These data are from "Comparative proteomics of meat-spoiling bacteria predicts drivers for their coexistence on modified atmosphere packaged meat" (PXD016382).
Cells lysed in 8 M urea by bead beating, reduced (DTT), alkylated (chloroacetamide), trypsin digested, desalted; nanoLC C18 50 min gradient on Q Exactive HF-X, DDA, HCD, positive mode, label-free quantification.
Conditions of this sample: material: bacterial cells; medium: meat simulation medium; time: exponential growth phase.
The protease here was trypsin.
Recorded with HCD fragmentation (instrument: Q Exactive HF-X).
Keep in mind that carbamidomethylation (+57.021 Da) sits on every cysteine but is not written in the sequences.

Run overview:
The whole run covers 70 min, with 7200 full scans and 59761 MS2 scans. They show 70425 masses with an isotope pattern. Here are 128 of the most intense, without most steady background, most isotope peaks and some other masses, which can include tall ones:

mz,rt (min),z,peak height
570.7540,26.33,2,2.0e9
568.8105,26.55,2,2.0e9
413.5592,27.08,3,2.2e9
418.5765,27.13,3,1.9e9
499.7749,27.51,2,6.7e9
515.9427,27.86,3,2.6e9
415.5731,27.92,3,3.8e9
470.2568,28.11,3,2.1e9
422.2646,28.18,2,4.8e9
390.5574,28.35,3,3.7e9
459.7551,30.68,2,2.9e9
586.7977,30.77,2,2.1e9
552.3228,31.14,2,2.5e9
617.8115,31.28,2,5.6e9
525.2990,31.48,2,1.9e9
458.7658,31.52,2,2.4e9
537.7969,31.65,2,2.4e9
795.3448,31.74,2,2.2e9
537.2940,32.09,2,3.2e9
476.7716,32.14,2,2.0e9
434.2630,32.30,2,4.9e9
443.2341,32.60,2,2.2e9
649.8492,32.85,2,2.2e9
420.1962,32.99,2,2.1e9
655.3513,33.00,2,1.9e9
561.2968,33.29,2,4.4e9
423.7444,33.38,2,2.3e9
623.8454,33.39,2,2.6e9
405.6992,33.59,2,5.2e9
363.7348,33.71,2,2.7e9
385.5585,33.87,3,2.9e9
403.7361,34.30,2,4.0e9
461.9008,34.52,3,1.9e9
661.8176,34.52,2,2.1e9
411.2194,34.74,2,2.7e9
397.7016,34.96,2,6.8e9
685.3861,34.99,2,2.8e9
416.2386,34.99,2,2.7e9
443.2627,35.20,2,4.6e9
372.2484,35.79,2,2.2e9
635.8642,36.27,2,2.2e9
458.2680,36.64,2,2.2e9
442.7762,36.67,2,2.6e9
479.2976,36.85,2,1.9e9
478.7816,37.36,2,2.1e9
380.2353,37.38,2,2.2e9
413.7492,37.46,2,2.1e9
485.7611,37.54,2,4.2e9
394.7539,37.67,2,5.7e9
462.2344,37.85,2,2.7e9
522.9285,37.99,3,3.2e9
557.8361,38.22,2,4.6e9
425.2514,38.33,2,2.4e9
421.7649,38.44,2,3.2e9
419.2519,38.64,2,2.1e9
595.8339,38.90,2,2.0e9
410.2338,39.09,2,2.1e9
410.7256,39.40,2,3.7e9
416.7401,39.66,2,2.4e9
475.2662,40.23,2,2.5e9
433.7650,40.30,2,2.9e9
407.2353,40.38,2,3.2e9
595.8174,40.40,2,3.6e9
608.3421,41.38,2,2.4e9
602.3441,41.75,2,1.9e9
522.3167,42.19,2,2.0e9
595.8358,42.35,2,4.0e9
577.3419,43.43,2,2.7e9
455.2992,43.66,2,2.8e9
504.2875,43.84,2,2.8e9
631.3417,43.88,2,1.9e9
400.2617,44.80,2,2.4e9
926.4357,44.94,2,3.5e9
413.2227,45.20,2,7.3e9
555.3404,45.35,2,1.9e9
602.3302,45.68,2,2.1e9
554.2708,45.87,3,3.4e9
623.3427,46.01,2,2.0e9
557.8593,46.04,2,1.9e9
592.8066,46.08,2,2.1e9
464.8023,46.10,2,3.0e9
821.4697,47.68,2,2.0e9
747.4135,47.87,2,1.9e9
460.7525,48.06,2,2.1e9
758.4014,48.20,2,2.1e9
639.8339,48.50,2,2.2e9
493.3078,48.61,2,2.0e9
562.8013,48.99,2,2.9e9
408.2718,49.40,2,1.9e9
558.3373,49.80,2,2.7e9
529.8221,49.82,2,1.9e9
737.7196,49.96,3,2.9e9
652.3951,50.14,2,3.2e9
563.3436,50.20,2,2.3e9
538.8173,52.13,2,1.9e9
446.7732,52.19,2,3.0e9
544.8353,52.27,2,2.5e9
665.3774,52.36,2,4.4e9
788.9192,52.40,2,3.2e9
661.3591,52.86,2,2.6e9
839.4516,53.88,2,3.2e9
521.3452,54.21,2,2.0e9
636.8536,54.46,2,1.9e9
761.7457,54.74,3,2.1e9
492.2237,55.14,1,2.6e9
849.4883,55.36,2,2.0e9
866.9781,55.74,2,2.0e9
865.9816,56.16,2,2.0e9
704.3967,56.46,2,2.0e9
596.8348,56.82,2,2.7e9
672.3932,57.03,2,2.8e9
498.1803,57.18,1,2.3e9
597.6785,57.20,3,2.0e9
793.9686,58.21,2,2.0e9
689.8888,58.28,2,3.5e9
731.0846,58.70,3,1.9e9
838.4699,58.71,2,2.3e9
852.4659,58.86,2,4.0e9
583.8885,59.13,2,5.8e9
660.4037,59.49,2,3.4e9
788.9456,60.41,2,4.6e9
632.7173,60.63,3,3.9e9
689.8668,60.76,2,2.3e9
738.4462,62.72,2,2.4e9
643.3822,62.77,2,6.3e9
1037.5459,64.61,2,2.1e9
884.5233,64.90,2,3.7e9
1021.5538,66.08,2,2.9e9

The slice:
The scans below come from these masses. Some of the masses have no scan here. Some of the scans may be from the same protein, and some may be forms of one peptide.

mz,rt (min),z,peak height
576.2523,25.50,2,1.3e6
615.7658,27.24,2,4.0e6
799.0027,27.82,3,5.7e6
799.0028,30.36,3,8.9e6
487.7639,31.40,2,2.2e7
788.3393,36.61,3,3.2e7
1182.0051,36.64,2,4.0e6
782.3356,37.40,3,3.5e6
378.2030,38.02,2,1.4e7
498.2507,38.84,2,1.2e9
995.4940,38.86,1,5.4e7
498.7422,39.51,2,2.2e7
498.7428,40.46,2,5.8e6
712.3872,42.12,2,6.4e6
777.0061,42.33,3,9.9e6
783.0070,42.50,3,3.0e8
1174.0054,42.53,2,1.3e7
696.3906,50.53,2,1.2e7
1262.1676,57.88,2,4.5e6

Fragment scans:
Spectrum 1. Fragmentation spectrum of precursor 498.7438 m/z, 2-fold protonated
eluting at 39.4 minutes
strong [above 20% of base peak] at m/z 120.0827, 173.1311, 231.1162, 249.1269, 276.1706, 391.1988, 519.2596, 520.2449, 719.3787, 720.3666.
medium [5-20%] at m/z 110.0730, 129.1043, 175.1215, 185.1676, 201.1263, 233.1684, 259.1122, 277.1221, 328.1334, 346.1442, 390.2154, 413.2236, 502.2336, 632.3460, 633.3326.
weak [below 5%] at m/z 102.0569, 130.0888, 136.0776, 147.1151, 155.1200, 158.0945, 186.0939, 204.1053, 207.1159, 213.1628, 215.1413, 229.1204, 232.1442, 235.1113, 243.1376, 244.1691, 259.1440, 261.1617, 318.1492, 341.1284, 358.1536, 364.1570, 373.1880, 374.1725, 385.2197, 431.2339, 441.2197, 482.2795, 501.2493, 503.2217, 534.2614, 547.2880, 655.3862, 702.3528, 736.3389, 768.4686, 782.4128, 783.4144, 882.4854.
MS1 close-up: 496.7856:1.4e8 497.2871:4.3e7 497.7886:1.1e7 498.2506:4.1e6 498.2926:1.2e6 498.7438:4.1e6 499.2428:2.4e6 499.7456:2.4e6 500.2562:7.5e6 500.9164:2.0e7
Peptide call: EFSLEN(deam)TR, 0.99
Source protein: Elongation factor G (fusA, A0A1D2JVD7)
Marked peaks:
mz,ion
276.17,y2
249.13,a2
520.24,y4
120.08,Imm-F
720.37,y6
173.13,int(SL-CO)
391.20,y3
346.14,b3-H2O
175.12,y1
259.11,b2-H2O
633.33,y5
201.13,int(SL)
502.23,y4-H2O
277.12,b2
102.06,a1
373.19,y3-H2O
243.14,int(LE)
158.09,y1-NH3
235.11,int(FS)
259.14,y2-NH3
215.14,int(LE-CO)
207.12,int(FS-CO)
364.16,b3
702.35,y6-H2O
503.22,y4-NH3
374.17,y3-NH3

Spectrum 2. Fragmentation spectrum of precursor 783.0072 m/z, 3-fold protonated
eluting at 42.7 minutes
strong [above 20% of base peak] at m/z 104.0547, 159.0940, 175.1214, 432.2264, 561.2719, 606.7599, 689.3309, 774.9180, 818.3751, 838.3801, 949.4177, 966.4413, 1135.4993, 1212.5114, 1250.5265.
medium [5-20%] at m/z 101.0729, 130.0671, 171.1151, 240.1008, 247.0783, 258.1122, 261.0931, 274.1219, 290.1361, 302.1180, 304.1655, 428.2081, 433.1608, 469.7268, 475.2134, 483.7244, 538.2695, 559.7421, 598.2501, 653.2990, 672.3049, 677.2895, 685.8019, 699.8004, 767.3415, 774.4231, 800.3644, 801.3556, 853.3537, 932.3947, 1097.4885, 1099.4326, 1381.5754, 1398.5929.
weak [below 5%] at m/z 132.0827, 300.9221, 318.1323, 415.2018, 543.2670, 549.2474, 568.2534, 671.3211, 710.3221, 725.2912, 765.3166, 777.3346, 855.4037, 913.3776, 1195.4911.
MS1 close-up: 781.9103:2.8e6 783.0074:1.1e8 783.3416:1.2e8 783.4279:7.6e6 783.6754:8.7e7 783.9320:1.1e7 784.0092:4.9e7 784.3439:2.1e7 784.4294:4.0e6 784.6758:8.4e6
Peptide call: IGETHDGGAQMDWMEQEQER, 0.99
Source protein: Elongation factor G (fusA, A0A1D2JVD7)
Marked peaks:
mz,ion
159.09,Imm-W
818.38,y6
949.42,y7
689.33,y5
1212.51,b12
561.27,y4
966.44,b10
1135.50,y8
606.76,b12 2+
104.05,Imm-M
838.38,b9
432.23,y3
1250.53,y9
175.12,y1
483.72,b10 2+
304.17,y2
699.80,b13 2+
800.36,y6-H2O
801.36,y6-NH3
672.30,y5-NH3
101.07,Imm-Q
302.12,int(DW)
1097.49,b11
653.30,b6
1398.59,b13
274.12,int(DW-CO)
1381.58,y10
261.09,int(ME)
475.21,y7 2+
767.34,b8
559.74,y8-NH3 2+
240.10,int(EQ-H2O)
290.14,int(WM-CO)
932.39,y7-NH3
538.27,b5
433.16,int(MDW)
247.08,int(MD)
171.12,b2
598.25,b12-NH3 2+
258.11,int(EQ)
777.33,p-NH3 3+
710.32,b7
568.25,y8 2+
1195.49,b12-NH3
415.20,y3-NH3
765.32,b14 2+
671.32,y5-H2O
318.13,int(WM)
549.25,b11 2+

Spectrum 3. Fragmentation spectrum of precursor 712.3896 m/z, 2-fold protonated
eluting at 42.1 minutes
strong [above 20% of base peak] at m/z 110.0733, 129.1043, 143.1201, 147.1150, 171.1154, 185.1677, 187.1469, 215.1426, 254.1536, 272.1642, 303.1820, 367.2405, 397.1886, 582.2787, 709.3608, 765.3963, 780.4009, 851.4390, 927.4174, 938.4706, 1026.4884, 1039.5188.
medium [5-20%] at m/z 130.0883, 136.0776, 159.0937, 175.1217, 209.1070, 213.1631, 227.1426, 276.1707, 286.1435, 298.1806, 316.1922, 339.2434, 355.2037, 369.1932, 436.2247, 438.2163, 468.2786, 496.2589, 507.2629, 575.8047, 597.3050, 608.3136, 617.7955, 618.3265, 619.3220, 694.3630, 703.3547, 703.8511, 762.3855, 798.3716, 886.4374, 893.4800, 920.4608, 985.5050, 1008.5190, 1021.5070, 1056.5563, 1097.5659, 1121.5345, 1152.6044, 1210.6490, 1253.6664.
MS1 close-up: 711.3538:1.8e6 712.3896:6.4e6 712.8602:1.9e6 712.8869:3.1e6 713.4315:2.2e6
Peptide call: GITITSAATTAAW(diox)K, 0.90
Source protein: Elongation factor G (fusA, A0A1D2JVD7)
Marked peaks:
mz,ion
1039.52,y10
272.16,b3
254.15,b3-H2O
187.15,int(IT-CO)
147.12,y1
938.47,y9
143.12,a2
171.12,b2
129.10,y1-H2O
780.40,y7
367.24,b4-H2O
215.14,int(IT)
851.44,y8
709.36,y6
130.09,y1-NH3
1021.51,y10-H2O
1152.60,y11
618.33,y12-H2O 2+
159.09,Imm-W
507.26,y4
316.19,int(TIT)
436.22,y3
608.31,y5
920.46,y9-H2O
298.18,int(TIT-H2O)
762.39,y7-H2O

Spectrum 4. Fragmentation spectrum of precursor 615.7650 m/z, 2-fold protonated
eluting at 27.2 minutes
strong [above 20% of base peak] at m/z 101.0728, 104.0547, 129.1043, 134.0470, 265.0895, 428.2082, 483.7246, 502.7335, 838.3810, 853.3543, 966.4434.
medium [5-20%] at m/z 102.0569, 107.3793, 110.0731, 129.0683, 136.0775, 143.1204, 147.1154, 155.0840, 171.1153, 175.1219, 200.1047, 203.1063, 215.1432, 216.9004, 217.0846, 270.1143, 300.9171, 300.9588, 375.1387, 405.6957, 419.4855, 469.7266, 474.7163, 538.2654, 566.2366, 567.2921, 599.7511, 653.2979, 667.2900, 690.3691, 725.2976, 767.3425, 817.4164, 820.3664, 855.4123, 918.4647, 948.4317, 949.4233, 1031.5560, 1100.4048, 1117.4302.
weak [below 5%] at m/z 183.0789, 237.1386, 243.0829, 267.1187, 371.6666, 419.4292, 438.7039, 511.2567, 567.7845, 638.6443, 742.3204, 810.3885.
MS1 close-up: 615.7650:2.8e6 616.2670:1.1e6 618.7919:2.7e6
Relative to scan 2, this peptide measures about 1116.48 Da lighter. Recurring here: scan 2's b2, b5, b6, b8, b9, b10 and b10 2+. Moved by the same mass: scan 2's y9 to 134.05 (y1 here), y10 to 265.09 (y2 here).
Peptide call: IGETHDGGAQMD, 0.99
Source protein: Elongation factor G (fusA, A0A1D2JVD7)
Marked peaks:
mz,ion
104.05,Imm-M
966.44,b10
265.09,y2
838.38,b9
483.72,b10 2+
101.07,Imm-Q
134.05,y1
200.10,int(AQ)
171.12,b2
767.34,b8
653.30,b6
110.07,Imm-H
1117.43,y11
538.27,b5
102.06,Imm-E
375.14,y3-H2O
948.43,b10-H2O
1100.40,y11-NH3
129.07,int(GA)
143.12,a2
474.72,b10-H2O 2+
820.37,b9-H2O
949.42,b10-NH3
810.39,a9

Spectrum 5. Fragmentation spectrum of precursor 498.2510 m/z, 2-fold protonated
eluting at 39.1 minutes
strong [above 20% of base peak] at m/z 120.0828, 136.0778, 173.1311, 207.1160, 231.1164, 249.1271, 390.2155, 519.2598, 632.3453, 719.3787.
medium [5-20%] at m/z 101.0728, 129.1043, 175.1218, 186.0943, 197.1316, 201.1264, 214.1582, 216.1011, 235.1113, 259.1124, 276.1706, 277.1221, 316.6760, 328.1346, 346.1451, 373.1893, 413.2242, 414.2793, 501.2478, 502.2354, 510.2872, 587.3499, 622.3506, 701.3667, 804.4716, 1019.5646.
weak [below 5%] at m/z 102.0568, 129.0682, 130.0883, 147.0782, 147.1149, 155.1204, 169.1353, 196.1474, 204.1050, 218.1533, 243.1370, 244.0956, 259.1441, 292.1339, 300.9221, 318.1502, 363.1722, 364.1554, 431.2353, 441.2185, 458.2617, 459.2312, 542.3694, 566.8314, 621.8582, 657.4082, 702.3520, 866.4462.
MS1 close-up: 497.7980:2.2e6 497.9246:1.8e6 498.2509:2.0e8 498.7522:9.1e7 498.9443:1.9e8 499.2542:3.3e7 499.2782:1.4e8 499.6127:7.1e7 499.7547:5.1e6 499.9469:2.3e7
Against scan 1, this peptide measures about 0.99 Da lighter. Recurring here: that scan's b2, b3, y1 and y2. Shifted by that mass: that scan's y3 to 390.22, y4 to 519.26, y5 to 632.35, y6 to 719.38.
Peptide call: EFSLENTR, 0.99
Source protein: Elongation factor G (fusA, A0A1D2JVD7)
Marked peaks:
mz,ion
519.26,y4
719.38,y6
249.13,a2
390.22,y3
632.35,y5
120.08,Imm-F
173.13,int(SL-CO)
346.15,b3-H2O
259.11,b2-H2O
501.25,y4-H2O
201.13,int(SL)
502.24,y4-NH3
276.17,y2
175.12,y1
277.12,b2
373.19,y3-NH3
216.10,int(NT)
316.68,y5 2+
701.37,y6-H2O
102.06,a1
866.45,y7
243.14,int(LE)
259.14,y2-NH3
702.35,y6-NH3
244.10,int(EN)
364.16,b3
459.23,b4-H2O
Likely also present: AYQISQFDKPVAK/3 at m/z 498.94, with y1 147.11, y2 218.15, b2 235.11, b3 363.17, y4 414.28, y7 804.47, y9 1019.56

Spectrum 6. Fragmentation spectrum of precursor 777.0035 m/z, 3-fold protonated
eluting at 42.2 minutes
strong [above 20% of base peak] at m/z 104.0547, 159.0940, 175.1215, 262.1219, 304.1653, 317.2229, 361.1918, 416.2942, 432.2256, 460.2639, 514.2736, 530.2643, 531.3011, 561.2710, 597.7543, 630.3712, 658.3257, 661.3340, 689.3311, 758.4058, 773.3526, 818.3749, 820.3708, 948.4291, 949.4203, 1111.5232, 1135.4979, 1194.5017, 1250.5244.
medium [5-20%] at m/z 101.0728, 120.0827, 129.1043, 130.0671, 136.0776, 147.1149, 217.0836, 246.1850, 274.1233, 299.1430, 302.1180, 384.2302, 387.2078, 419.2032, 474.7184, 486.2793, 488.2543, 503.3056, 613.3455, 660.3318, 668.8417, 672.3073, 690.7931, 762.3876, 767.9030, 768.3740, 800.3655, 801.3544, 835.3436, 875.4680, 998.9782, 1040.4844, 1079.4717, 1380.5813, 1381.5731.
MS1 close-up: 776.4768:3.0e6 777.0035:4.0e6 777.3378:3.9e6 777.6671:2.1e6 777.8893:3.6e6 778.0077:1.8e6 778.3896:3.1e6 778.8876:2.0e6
Peptide call: IGETHD(-h2o)GGAQMDWMEQEQER, 0.35; alternatively IGET(-h2o)HDGGAQMDWMEQEQER, 0.30; alternatively IGE(-h2o)THDGGAQMDWMEQEQER, 0.20
Source protein: Elongation factor G (fusA, A0A1D2JVD7)
Marked peaks for the leading candidate:
mz,ion
159.09,Imm-W
949.42,y7
818.37,y6
1194.50,b12
689.33,y5
948.43,b10
432.23,y3
175.12,y1
561.27,y4
104.05,Imm-M
1135.50,y8
597.75,b12 2+
820.37,b9
1250.52,y9
304.17,y2
474.72,b10 2+
690.79,b13 2+
1381.57,y10
800.37,y6-H2O
101.07,Imm-Q
672.31,y5-NH3
1380.58,b13
302.12,int(DW)
1079.47,b11
801.35,y6-NH3
274.12,int(DW-CO)

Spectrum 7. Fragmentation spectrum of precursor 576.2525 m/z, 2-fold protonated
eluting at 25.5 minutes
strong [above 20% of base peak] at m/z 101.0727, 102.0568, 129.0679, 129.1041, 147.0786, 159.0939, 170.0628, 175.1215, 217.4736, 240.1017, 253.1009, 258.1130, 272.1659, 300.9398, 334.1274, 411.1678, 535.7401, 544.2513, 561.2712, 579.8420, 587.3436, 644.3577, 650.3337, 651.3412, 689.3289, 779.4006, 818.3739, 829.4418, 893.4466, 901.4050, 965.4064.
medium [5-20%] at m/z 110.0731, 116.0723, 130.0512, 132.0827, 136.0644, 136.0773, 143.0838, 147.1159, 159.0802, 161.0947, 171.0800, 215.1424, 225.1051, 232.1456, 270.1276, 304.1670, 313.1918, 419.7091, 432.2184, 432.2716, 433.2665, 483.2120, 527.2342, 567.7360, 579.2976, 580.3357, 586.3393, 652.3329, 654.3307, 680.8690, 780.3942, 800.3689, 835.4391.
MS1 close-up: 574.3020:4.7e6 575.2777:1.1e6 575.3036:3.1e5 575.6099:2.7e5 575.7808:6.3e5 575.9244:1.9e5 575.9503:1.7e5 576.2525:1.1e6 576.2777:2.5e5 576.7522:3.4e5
Compared with scan 2, this peptide measures about 1195.51 Da lighter. Shared peaks include scan 2's y1, y2, y3, y4, y5 and y6.
Peptide call: WM(ox)EQEQER, 0.99
Source protein: Elongation factor G (fusA, A0A1D2JVD7)
Marked peaks:
mz,ion
818.37,y6
159.09,Imm-W
965.41,y7
689.33,y5
175.12,y1
101.07,Imm-Q
561.27,y4
102.06,Imm-E
334.13,b2
544.25,y4-NH3
567.74,p-NH3 2+
800.37,y6-H2O
483.21,y7 2+
270.13,b2-CH4SO
304.17,y2
432.22,y3
527.23,b4-CH4SO

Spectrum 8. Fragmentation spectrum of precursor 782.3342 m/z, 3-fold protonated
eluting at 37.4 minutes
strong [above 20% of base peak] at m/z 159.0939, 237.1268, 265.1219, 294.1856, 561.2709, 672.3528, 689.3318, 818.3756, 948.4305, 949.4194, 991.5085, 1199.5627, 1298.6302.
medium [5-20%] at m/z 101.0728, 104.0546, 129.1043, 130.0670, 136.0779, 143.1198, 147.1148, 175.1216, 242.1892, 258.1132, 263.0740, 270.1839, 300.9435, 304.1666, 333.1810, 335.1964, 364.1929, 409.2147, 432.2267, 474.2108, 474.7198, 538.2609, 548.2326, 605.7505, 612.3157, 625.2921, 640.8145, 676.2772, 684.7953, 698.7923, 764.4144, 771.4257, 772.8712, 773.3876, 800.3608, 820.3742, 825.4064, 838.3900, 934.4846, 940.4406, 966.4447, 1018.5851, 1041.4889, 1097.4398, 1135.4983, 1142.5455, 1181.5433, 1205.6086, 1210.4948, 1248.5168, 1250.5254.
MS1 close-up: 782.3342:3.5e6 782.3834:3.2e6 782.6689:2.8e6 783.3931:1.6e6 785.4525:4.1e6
Compared with scan 2, this peptide measures about 2.02 Da lighter. Shared peaks include scan 2's y2, y3, y4, y5, y6, y7, y8 and y9. Moved by the same mass, divided by the ion's charge: scan 2's b11 2+ to 548.23, b12 to 1210.49, b12 2+ to 605.75, b13 2+ to 698.79.
Peptide call: IGETHD(-h2o)GGAQM(ox)DWMEQEQER, 0.50; alternatively IGET(-h2o)HDGGAQM(ox)DWMEQEQER, 0.20; alternatively IGE(-h2o)THDGGAQM(ox)DWMEQEQER, 0.10
Source protein: Elongation factor G (fusA, A0A1D2JVD7)
Marked peaks for the leading candidate:
mz,ion
949.42,y7
818.38,y6
159.09,Imm-W
689.33,y5
561.27,y4
948.43,b10
1210.49,b12
820.37,b9
605.75,b12 2+
175.12,y1
432.23,y3
1135.50,y8
1250.53,y9
101.07,Imm-Q
304.17,y2
800.36,y6-H2O
474.72,b10 2+
698.79,b13 2+
143.12,a2
548.23,b11 2+
104.05,Imm-M

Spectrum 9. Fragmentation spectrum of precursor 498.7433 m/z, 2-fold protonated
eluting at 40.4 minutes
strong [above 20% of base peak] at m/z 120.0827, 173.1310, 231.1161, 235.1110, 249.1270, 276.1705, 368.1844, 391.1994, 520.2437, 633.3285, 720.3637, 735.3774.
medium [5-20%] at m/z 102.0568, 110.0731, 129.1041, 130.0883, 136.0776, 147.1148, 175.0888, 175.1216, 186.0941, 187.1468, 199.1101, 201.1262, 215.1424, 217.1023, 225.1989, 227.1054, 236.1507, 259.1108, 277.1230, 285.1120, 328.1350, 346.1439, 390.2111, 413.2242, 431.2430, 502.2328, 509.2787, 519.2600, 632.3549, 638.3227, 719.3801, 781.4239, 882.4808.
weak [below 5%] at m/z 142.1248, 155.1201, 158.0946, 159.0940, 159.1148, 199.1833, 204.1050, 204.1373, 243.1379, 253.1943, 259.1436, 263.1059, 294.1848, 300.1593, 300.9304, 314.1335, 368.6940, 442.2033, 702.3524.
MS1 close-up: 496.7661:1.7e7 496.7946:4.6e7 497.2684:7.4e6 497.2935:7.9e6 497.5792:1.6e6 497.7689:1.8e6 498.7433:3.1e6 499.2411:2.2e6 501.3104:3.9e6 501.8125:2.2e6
Same precursor as scan 1. Recurring here: scan 1's b2, y1, y2, y3, y4, y5 and y6.
Peptide call: EFSLEN(deam)TR, 0.99
Source protein: Elongation factor G (fusA, A0A1D2JVD7)
Marked peaks:
mz,ion
276.17,y2
520.24,y4
720.36,y6
249.13,a2
235.11,int(FS)
120.08,Imm-F
173.13,int(SL-CO)
391.20,y3
633.33,y5
201.13,int(SL)
175.12,y1
346.14,b3-H2O
259.11,b2-H2O
502.23,y4-H2O
102.06,a1
277.12,b2
215.14,int(LE-CO)
217.10,int(FS-H2O)
702.35,y6-H2O
243.14,int(LE)
259.14,y2-NH3
158.09,y1-NH3

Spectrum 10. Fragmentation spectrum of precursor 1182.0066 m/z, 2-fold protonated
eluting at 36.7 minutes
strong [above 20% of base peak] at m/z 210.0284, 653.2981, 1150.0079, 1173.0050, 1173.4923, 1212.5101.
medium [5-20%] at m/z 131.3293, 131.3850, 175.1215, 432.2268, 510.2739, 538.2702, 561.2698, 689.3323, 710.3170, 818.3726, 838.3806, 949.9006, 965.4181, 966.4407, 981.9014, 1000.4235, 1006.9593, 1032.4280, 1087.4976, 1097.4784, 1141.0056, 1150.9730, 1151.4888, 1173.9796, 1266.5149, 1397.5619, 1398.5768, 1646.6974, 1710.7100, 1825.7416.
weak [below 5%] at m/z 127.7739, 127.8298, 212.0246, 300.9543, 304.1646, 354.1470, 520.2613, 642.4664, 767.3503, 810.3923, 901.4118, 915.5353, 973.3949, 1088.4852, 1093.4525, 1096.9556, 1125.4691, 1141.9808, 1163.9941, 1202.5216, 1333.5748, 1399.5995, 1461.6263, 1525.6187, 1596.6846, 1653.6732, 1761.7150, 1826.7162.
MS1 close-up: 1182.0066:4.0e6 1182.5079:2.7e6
Against scan 2, the neutral mass is about 16.00 Da heavier. The peaks in common include scan 2's b12, b13, y1, y2, y3, y4, y5 and y6. Moved by the same mass: that scan's y7 to 965.42, y8 to 1151.49, y9 to 1266.51, y10 to 1397.56.
Peptide call: IGETHDGGAQMDWM(ox)EQEQER, 0.99
Source protein: Elongation factor G (fusA, A0A1D2JVD7)
Marked peaks:
mz,ion
1150.01,p-CH4SO 2+
653.30,b6
1173.49,p-NH3 2+
1173.01,p-H2O 2+
1212.51,b12
1151.49,y8
1032.43,y17 2+
538.27,b5
981.90,y16 2+
838.38,b9
966.44,b10
175.12,y1
689.33,y5
1710.71,y14
1097.48,b11
432.23,y3
1087.50,y8-CH4SO
510.27,a5
818.37,y6
1266.51,y9
561.27,y4
1398.58,b13
1646.70,y14-CH4SO
1000.42,y17-CH4SO 2+
965.42,y7
710.32,b7
1825.74,y15
1397.56,y10
949.90,y16-CH4SO 2+
767.35,b8
1125.47,y19 2+
1525.62,y11
901.41,y7-CH4SO
304.16,y2
520.26,b5-H2O
1596.68,y12
1093.45,y19-CH4SO 2+
1096.96,y18 2+
1461.63,y11-CH4SO
1202.52,y9-CH4SO
1653.67,y13
354.15,int(THD)
973.39,y16-NH3 2+

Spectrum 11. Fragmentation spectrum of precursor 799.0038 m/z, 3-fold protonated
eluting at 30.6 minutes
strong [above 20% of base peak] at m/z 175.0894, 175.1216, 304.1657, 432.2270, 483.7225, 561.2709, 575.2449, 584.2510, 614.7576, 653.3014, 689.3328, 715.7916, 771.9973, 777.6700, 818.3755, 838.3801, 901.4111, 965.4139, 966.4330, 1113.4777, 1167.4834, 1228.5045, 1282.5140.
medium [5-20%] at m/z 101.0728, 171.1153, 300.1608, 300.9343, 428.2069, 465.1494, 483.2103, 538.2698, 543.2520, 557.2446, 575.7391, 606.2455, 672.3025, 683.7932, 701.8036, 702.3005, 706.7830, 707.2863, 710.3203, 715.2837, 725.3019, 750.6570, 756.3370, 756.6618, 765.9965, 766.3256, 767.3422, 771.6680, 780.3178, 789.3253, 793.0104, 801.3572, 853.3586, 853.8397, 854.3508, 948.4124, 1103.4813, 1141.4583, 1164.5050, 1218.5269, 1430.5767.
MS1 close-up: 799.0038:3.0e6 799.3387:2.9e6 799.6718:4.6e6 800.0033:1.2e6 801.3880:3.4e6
Relative to scan 10, the neutral mass is about 31.99 Da heavier. Shared peaks include scan 10's b9, b10, y1, y2, y3, y4, y5 and y6. Moved by the same mass, divided by the ion's charge: that scan's y19 2+ to 1141.46.
Peptide call: IGETHDGGAQM(ox)DW(diox)MEQEQER, 0.60; alternatively IGETHDGGAQM(ox)DWM(diox)EQEQER, 0.25
Source protein: Elongation factor G (fusA, A0A1D2JVD7)
Marked peaks for the leading candidate:
mz,ion
818.38,y6
561.27,y4
966.43,b10
689.33,y5
432.23,y3
838.38,b9
175.12,y1
304.17,y2
1228.50,b12
777.67,p-CH4SO 3+
1282.51,y9
614.76,b12 2+
575.24,y8-H2O 2+
653.30,b6
584.25,y8 2+
715.79,y10 2+ iso1
483.72,b10 2+
1113.48,b11
1167.48,y8
672.30,y5-NH3
171.12,b2
575.74,y8-NH3 2+
715.28,y10 2+
767.34,b8
538.27,b5
101.07,Imm-Q
557.24,b11 2+
606.25,b12-NH3 2+
801.36,y6-NH3
1164.51,b12-CH4SO
1141.46,y19 2+
465.15,int(DW(diox)M)
853.84,b15 2+
780.32,b14-H2O 2+
300.16,b3
710.32,b7

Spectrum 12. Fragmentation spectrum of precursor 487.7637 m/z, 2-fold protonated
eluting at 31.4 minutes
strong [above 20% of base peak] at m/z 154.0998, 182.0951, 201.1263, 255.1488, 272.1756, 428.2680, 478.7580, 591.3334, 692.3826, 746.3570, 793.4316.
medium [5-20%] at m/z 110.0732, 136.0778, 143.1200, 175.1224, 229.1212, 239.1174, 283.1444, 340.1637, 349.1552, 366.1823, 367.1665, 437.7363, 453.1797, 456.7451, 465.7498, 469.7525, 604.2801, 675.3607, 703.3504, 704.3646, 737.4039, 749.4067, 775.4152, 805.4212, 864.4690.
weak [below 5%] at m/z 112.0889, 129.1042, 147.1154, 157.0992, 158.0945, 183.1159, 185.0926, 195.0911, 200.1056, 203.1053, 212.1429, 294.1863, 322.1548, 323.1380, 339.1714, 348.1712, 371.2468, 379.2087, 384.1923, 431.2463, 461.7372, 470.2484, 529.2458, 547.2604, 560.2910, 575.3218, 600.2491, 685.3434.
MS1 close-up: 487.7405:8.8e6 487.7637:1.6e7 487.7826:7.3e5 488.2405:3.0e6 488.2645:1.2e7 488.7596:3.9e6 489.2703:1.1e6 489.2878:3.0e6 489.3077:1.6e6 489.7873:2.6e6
Peptide call: unassigned

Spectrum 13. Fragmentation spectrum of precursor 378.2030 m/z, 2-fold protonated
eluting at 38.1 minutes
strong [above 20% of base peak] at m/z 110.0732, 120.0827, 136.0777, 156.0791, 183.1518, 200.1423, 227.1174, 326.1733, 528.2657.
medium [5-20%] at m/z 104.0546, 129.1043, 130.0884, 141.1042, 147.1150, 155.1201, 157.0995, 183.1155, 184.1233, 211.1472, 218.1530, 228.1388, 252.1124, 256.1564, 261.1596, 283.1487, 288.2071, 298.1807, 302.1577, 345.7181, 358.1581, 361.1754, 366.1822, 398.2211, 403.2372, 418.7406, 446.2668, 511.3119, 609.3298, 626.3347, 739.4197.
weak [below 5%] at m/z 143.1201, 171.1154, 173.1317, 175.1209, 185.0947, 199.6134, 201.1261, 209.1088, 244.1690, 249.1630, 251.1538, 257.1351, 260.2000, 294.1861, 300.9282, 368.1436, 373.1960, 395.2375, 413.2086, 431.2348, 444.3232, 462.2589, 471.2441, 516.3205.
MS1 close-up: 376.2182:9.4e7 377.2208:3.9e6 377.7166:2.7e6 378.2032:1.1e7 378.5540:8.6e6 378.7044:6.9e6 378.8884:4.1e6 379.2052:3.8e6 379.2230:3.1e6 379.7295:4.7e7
Peptide call: NIGIMAH, 0.95
Source protein: Elongation factor G (fusA, A0A1D2JVD7)
Marked peaks:
mz,ion
200.14,a2
156.08,y1
528.27,y5
110.07,Imm-H
227.12,y2
358.16,y3
302.16,int(GIM)
228.14,b2
104.05,Imm-M
471.24,y4
373.20,int(GIMA)

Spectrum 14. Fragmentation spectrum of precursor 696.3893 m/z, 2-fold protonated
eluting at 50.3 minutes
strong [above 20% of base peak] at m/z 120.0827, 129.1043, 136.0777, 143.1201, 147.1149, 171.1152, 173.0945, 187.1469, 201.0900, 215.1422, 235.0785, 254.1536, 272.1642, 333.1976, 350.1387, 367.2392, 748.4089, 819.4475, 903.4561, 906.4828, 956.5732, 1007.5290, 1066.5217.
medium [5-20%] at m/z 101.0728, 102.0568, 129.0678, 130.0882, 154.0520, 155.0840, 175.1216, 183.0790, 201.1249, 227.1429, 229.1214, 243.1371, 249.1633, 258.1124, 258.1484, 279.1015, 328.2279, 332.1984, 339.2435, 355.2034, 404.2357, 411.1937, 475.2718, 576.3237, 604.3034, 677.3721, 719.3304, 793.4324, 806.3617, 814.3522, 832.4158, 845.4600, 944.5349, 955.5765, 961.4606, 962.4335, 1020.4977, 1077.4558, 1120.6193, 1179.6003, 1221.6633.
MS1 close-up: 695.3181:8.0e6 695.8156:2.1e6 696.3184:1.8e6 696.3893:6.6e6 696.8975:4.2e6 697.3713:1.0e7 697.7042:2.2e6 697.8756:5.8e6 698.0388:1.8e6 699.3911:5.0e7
Relative to scan 3, the neutral mass is about 32.00 Da lighter. Shared peaks include scan 3's b2, b3 and y1. Shifted by that mass: that scan's y4 to 475.27, y5 to 576.32, y6 to 677.37, y7 to 748.41, y8 to 819.45.
Peptide call: GITITSAATTAAWK, 0.99
Source protein: Elongation factor G (fusA, A0A1D2JVD7)
Marked peaks:
mz,ion
1007.53,y10
187.15,int(IT-CO)
215.14,int(IT)
272.16,b3
254.15,b3-H2O
906.48,y9
143.12,a2
171.12,b2
819.45,y8
748.41,y7
147.11,y1
129.10,y1-H2O
333.20,y2
367.24,b4-H2O
173.09,int(AT)
677.37,y6
328.23,int(ITI)
404.24,y3
1120.62,y11
475.27,y4
576.32,y5
130.09,y1-NH3
155.08,int(AT-H2O)
1221.66,y12

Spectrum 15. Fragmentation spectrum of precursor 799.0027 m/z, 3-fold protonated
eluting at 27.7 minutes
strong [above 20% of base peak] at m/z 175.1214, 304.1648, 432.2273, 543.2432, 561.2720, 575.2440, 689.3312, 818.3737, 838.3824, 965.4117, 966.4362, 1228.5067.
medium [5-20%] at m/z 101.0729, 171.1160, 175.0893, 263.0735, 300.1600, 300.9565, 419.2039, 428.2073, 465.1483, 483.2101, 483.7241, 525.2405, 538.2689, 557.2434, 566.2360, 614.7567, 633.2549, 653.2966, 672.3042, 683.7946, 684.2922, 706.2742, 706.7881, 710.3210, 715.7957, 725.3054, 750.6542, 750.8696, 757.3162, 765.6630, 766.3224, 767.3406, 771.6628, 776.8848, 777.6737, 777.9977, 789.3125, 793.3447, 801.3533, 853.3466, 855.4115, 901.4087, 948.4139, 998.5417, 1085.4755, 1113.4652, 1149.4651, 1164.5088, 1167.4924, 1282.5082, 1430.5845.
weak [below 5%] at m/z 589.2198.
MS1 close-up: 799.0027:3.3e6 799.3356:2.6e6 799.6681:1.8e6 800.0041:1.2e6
Relative to scan 10, this peptide measures about 31.99 Da heavier. Recurring here: scan 10's b9, b10, y1, y2, y3, y4, y5 and y6.
Peptide call: IGETHDGGAQM(ox)DW(diox)MEQEQER, 0.65; alternatively IGETHDGGAQM(ox)DWM(diox)EQEQER, 0.15; alternatively IGETHDGGAQMDW(diox)M(ox)EQEQER, 0.05
Source protein: Elongation factor G (fusA, A0A1D2JVD7)
Marked peaks for the leading candidate:
mz,ion
575.24,y8-H2O 2+
818.37,y6
966.44,b10
561.27,y4
1228.51,b12
689.33,y5
175.12,y1
838.38,b9
432.23,y3
304.16,y2
483.72,b10 2+
777.67,p-CH4SO 3+
1149.47,y8-H2O
653.30,b6
1164.51,b12-CH4SO
300.16,b3
1282.51,y9
614.76,b12 2+
171.12,b2
538.27,b5
801.35,y6-NH3
1085.48,a11
767.34,b8
1113.47,b11
789.31,b14 2+
1167.49,y8
263.07,int(M(ox)D)
557.24,b11 2+
465.15,int(DW(diox)M)
672.30,y5-NH3
706.27,y10-H2O 2+
710.32,b7
101.07,Imm-Q
633.25,y9-NH3 2+

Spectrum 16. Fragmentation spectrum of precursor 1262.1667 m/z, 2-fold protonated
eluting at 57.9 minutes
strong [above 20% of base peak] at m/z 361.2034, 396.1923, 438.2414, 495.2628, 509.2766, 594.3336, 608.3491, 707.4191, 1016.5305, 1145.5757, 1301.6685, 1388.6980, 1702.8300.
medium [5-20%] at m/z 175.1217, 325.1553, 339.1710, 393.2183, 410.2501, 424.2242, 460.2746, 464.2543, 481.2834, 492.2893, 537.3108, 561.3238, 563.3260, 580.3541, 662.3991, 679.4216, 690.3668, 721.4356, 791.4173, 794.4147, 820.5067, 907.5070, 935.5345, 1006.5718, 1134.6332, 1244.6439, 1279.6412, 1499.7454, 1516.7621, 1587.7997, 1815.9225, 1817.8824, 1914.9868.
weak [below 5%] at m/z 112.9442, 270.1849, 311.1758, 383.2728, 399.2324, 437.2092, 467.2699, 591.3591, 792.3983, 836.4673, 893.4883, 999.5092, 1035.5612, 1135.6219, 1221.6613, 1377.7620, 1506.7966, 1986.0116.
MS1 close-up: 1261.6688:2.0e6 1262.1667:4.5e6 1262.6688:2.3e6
Peptide call: unknown

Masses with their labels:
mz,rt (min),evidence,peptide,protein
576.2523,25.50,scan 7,WM(ox)EQEQER,fusA
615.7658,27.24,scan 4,IGETHDGGAQMD,fusA
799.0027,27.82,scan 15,IGETHDGGAQM(ox)DW(diox)MEQEQER (site uncertain),fusA
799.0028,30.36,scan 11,IGETHDGGAQM(ox)DW(diox)MEQEQER (site uncertain),fusA
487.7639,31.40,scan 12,unknown,-
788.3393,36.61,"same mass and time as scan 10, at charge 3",IGETHDGGAQMDWM(ox)EQEQER,fusA
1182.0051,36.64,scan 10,IGETHDGGAQMDWM(ox)EQEQER,fusA
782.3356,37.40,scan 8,IGETHD(-h2o)GGAQM(ox)DWMEQEQER (site uncertain),fusA
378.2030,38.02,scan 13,NIGIMAH,fusA
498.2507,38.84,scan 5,EFSLENTR,fusA
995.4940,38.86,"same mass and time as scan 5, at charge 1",EFSLENTR,fusA
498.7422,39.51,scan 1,EFSLEN(deam)TR,fusA
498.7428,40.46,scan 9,EFSLEN(deam)TR,fusA
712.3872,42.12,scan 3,GITITSAATTAAW(diox)K,fusA
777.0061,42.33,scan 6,IGETHD(-h2o)GGAQMDWMEQEQER (site uncertain),fusA
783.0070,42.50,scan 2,IGETHDGGAQMDWMEQEQER,fusA
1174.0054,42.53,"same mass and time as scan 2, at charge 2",IGETHDGGAQMDWMEQEQER,fusA
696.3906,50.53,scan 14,GITITSAATTAAWK,fusA
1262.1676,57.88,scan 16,unknown,-

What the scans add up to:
- Scans 1, 2, 3, 4, 5, 6, 7, 8, 9, 10, 11, 13, 14 and 15: 6 peptides of Elongation factor G (fusA, A0A1D2JVD7). These scans cover residues 4-18 and 40-73 of its 691 residues.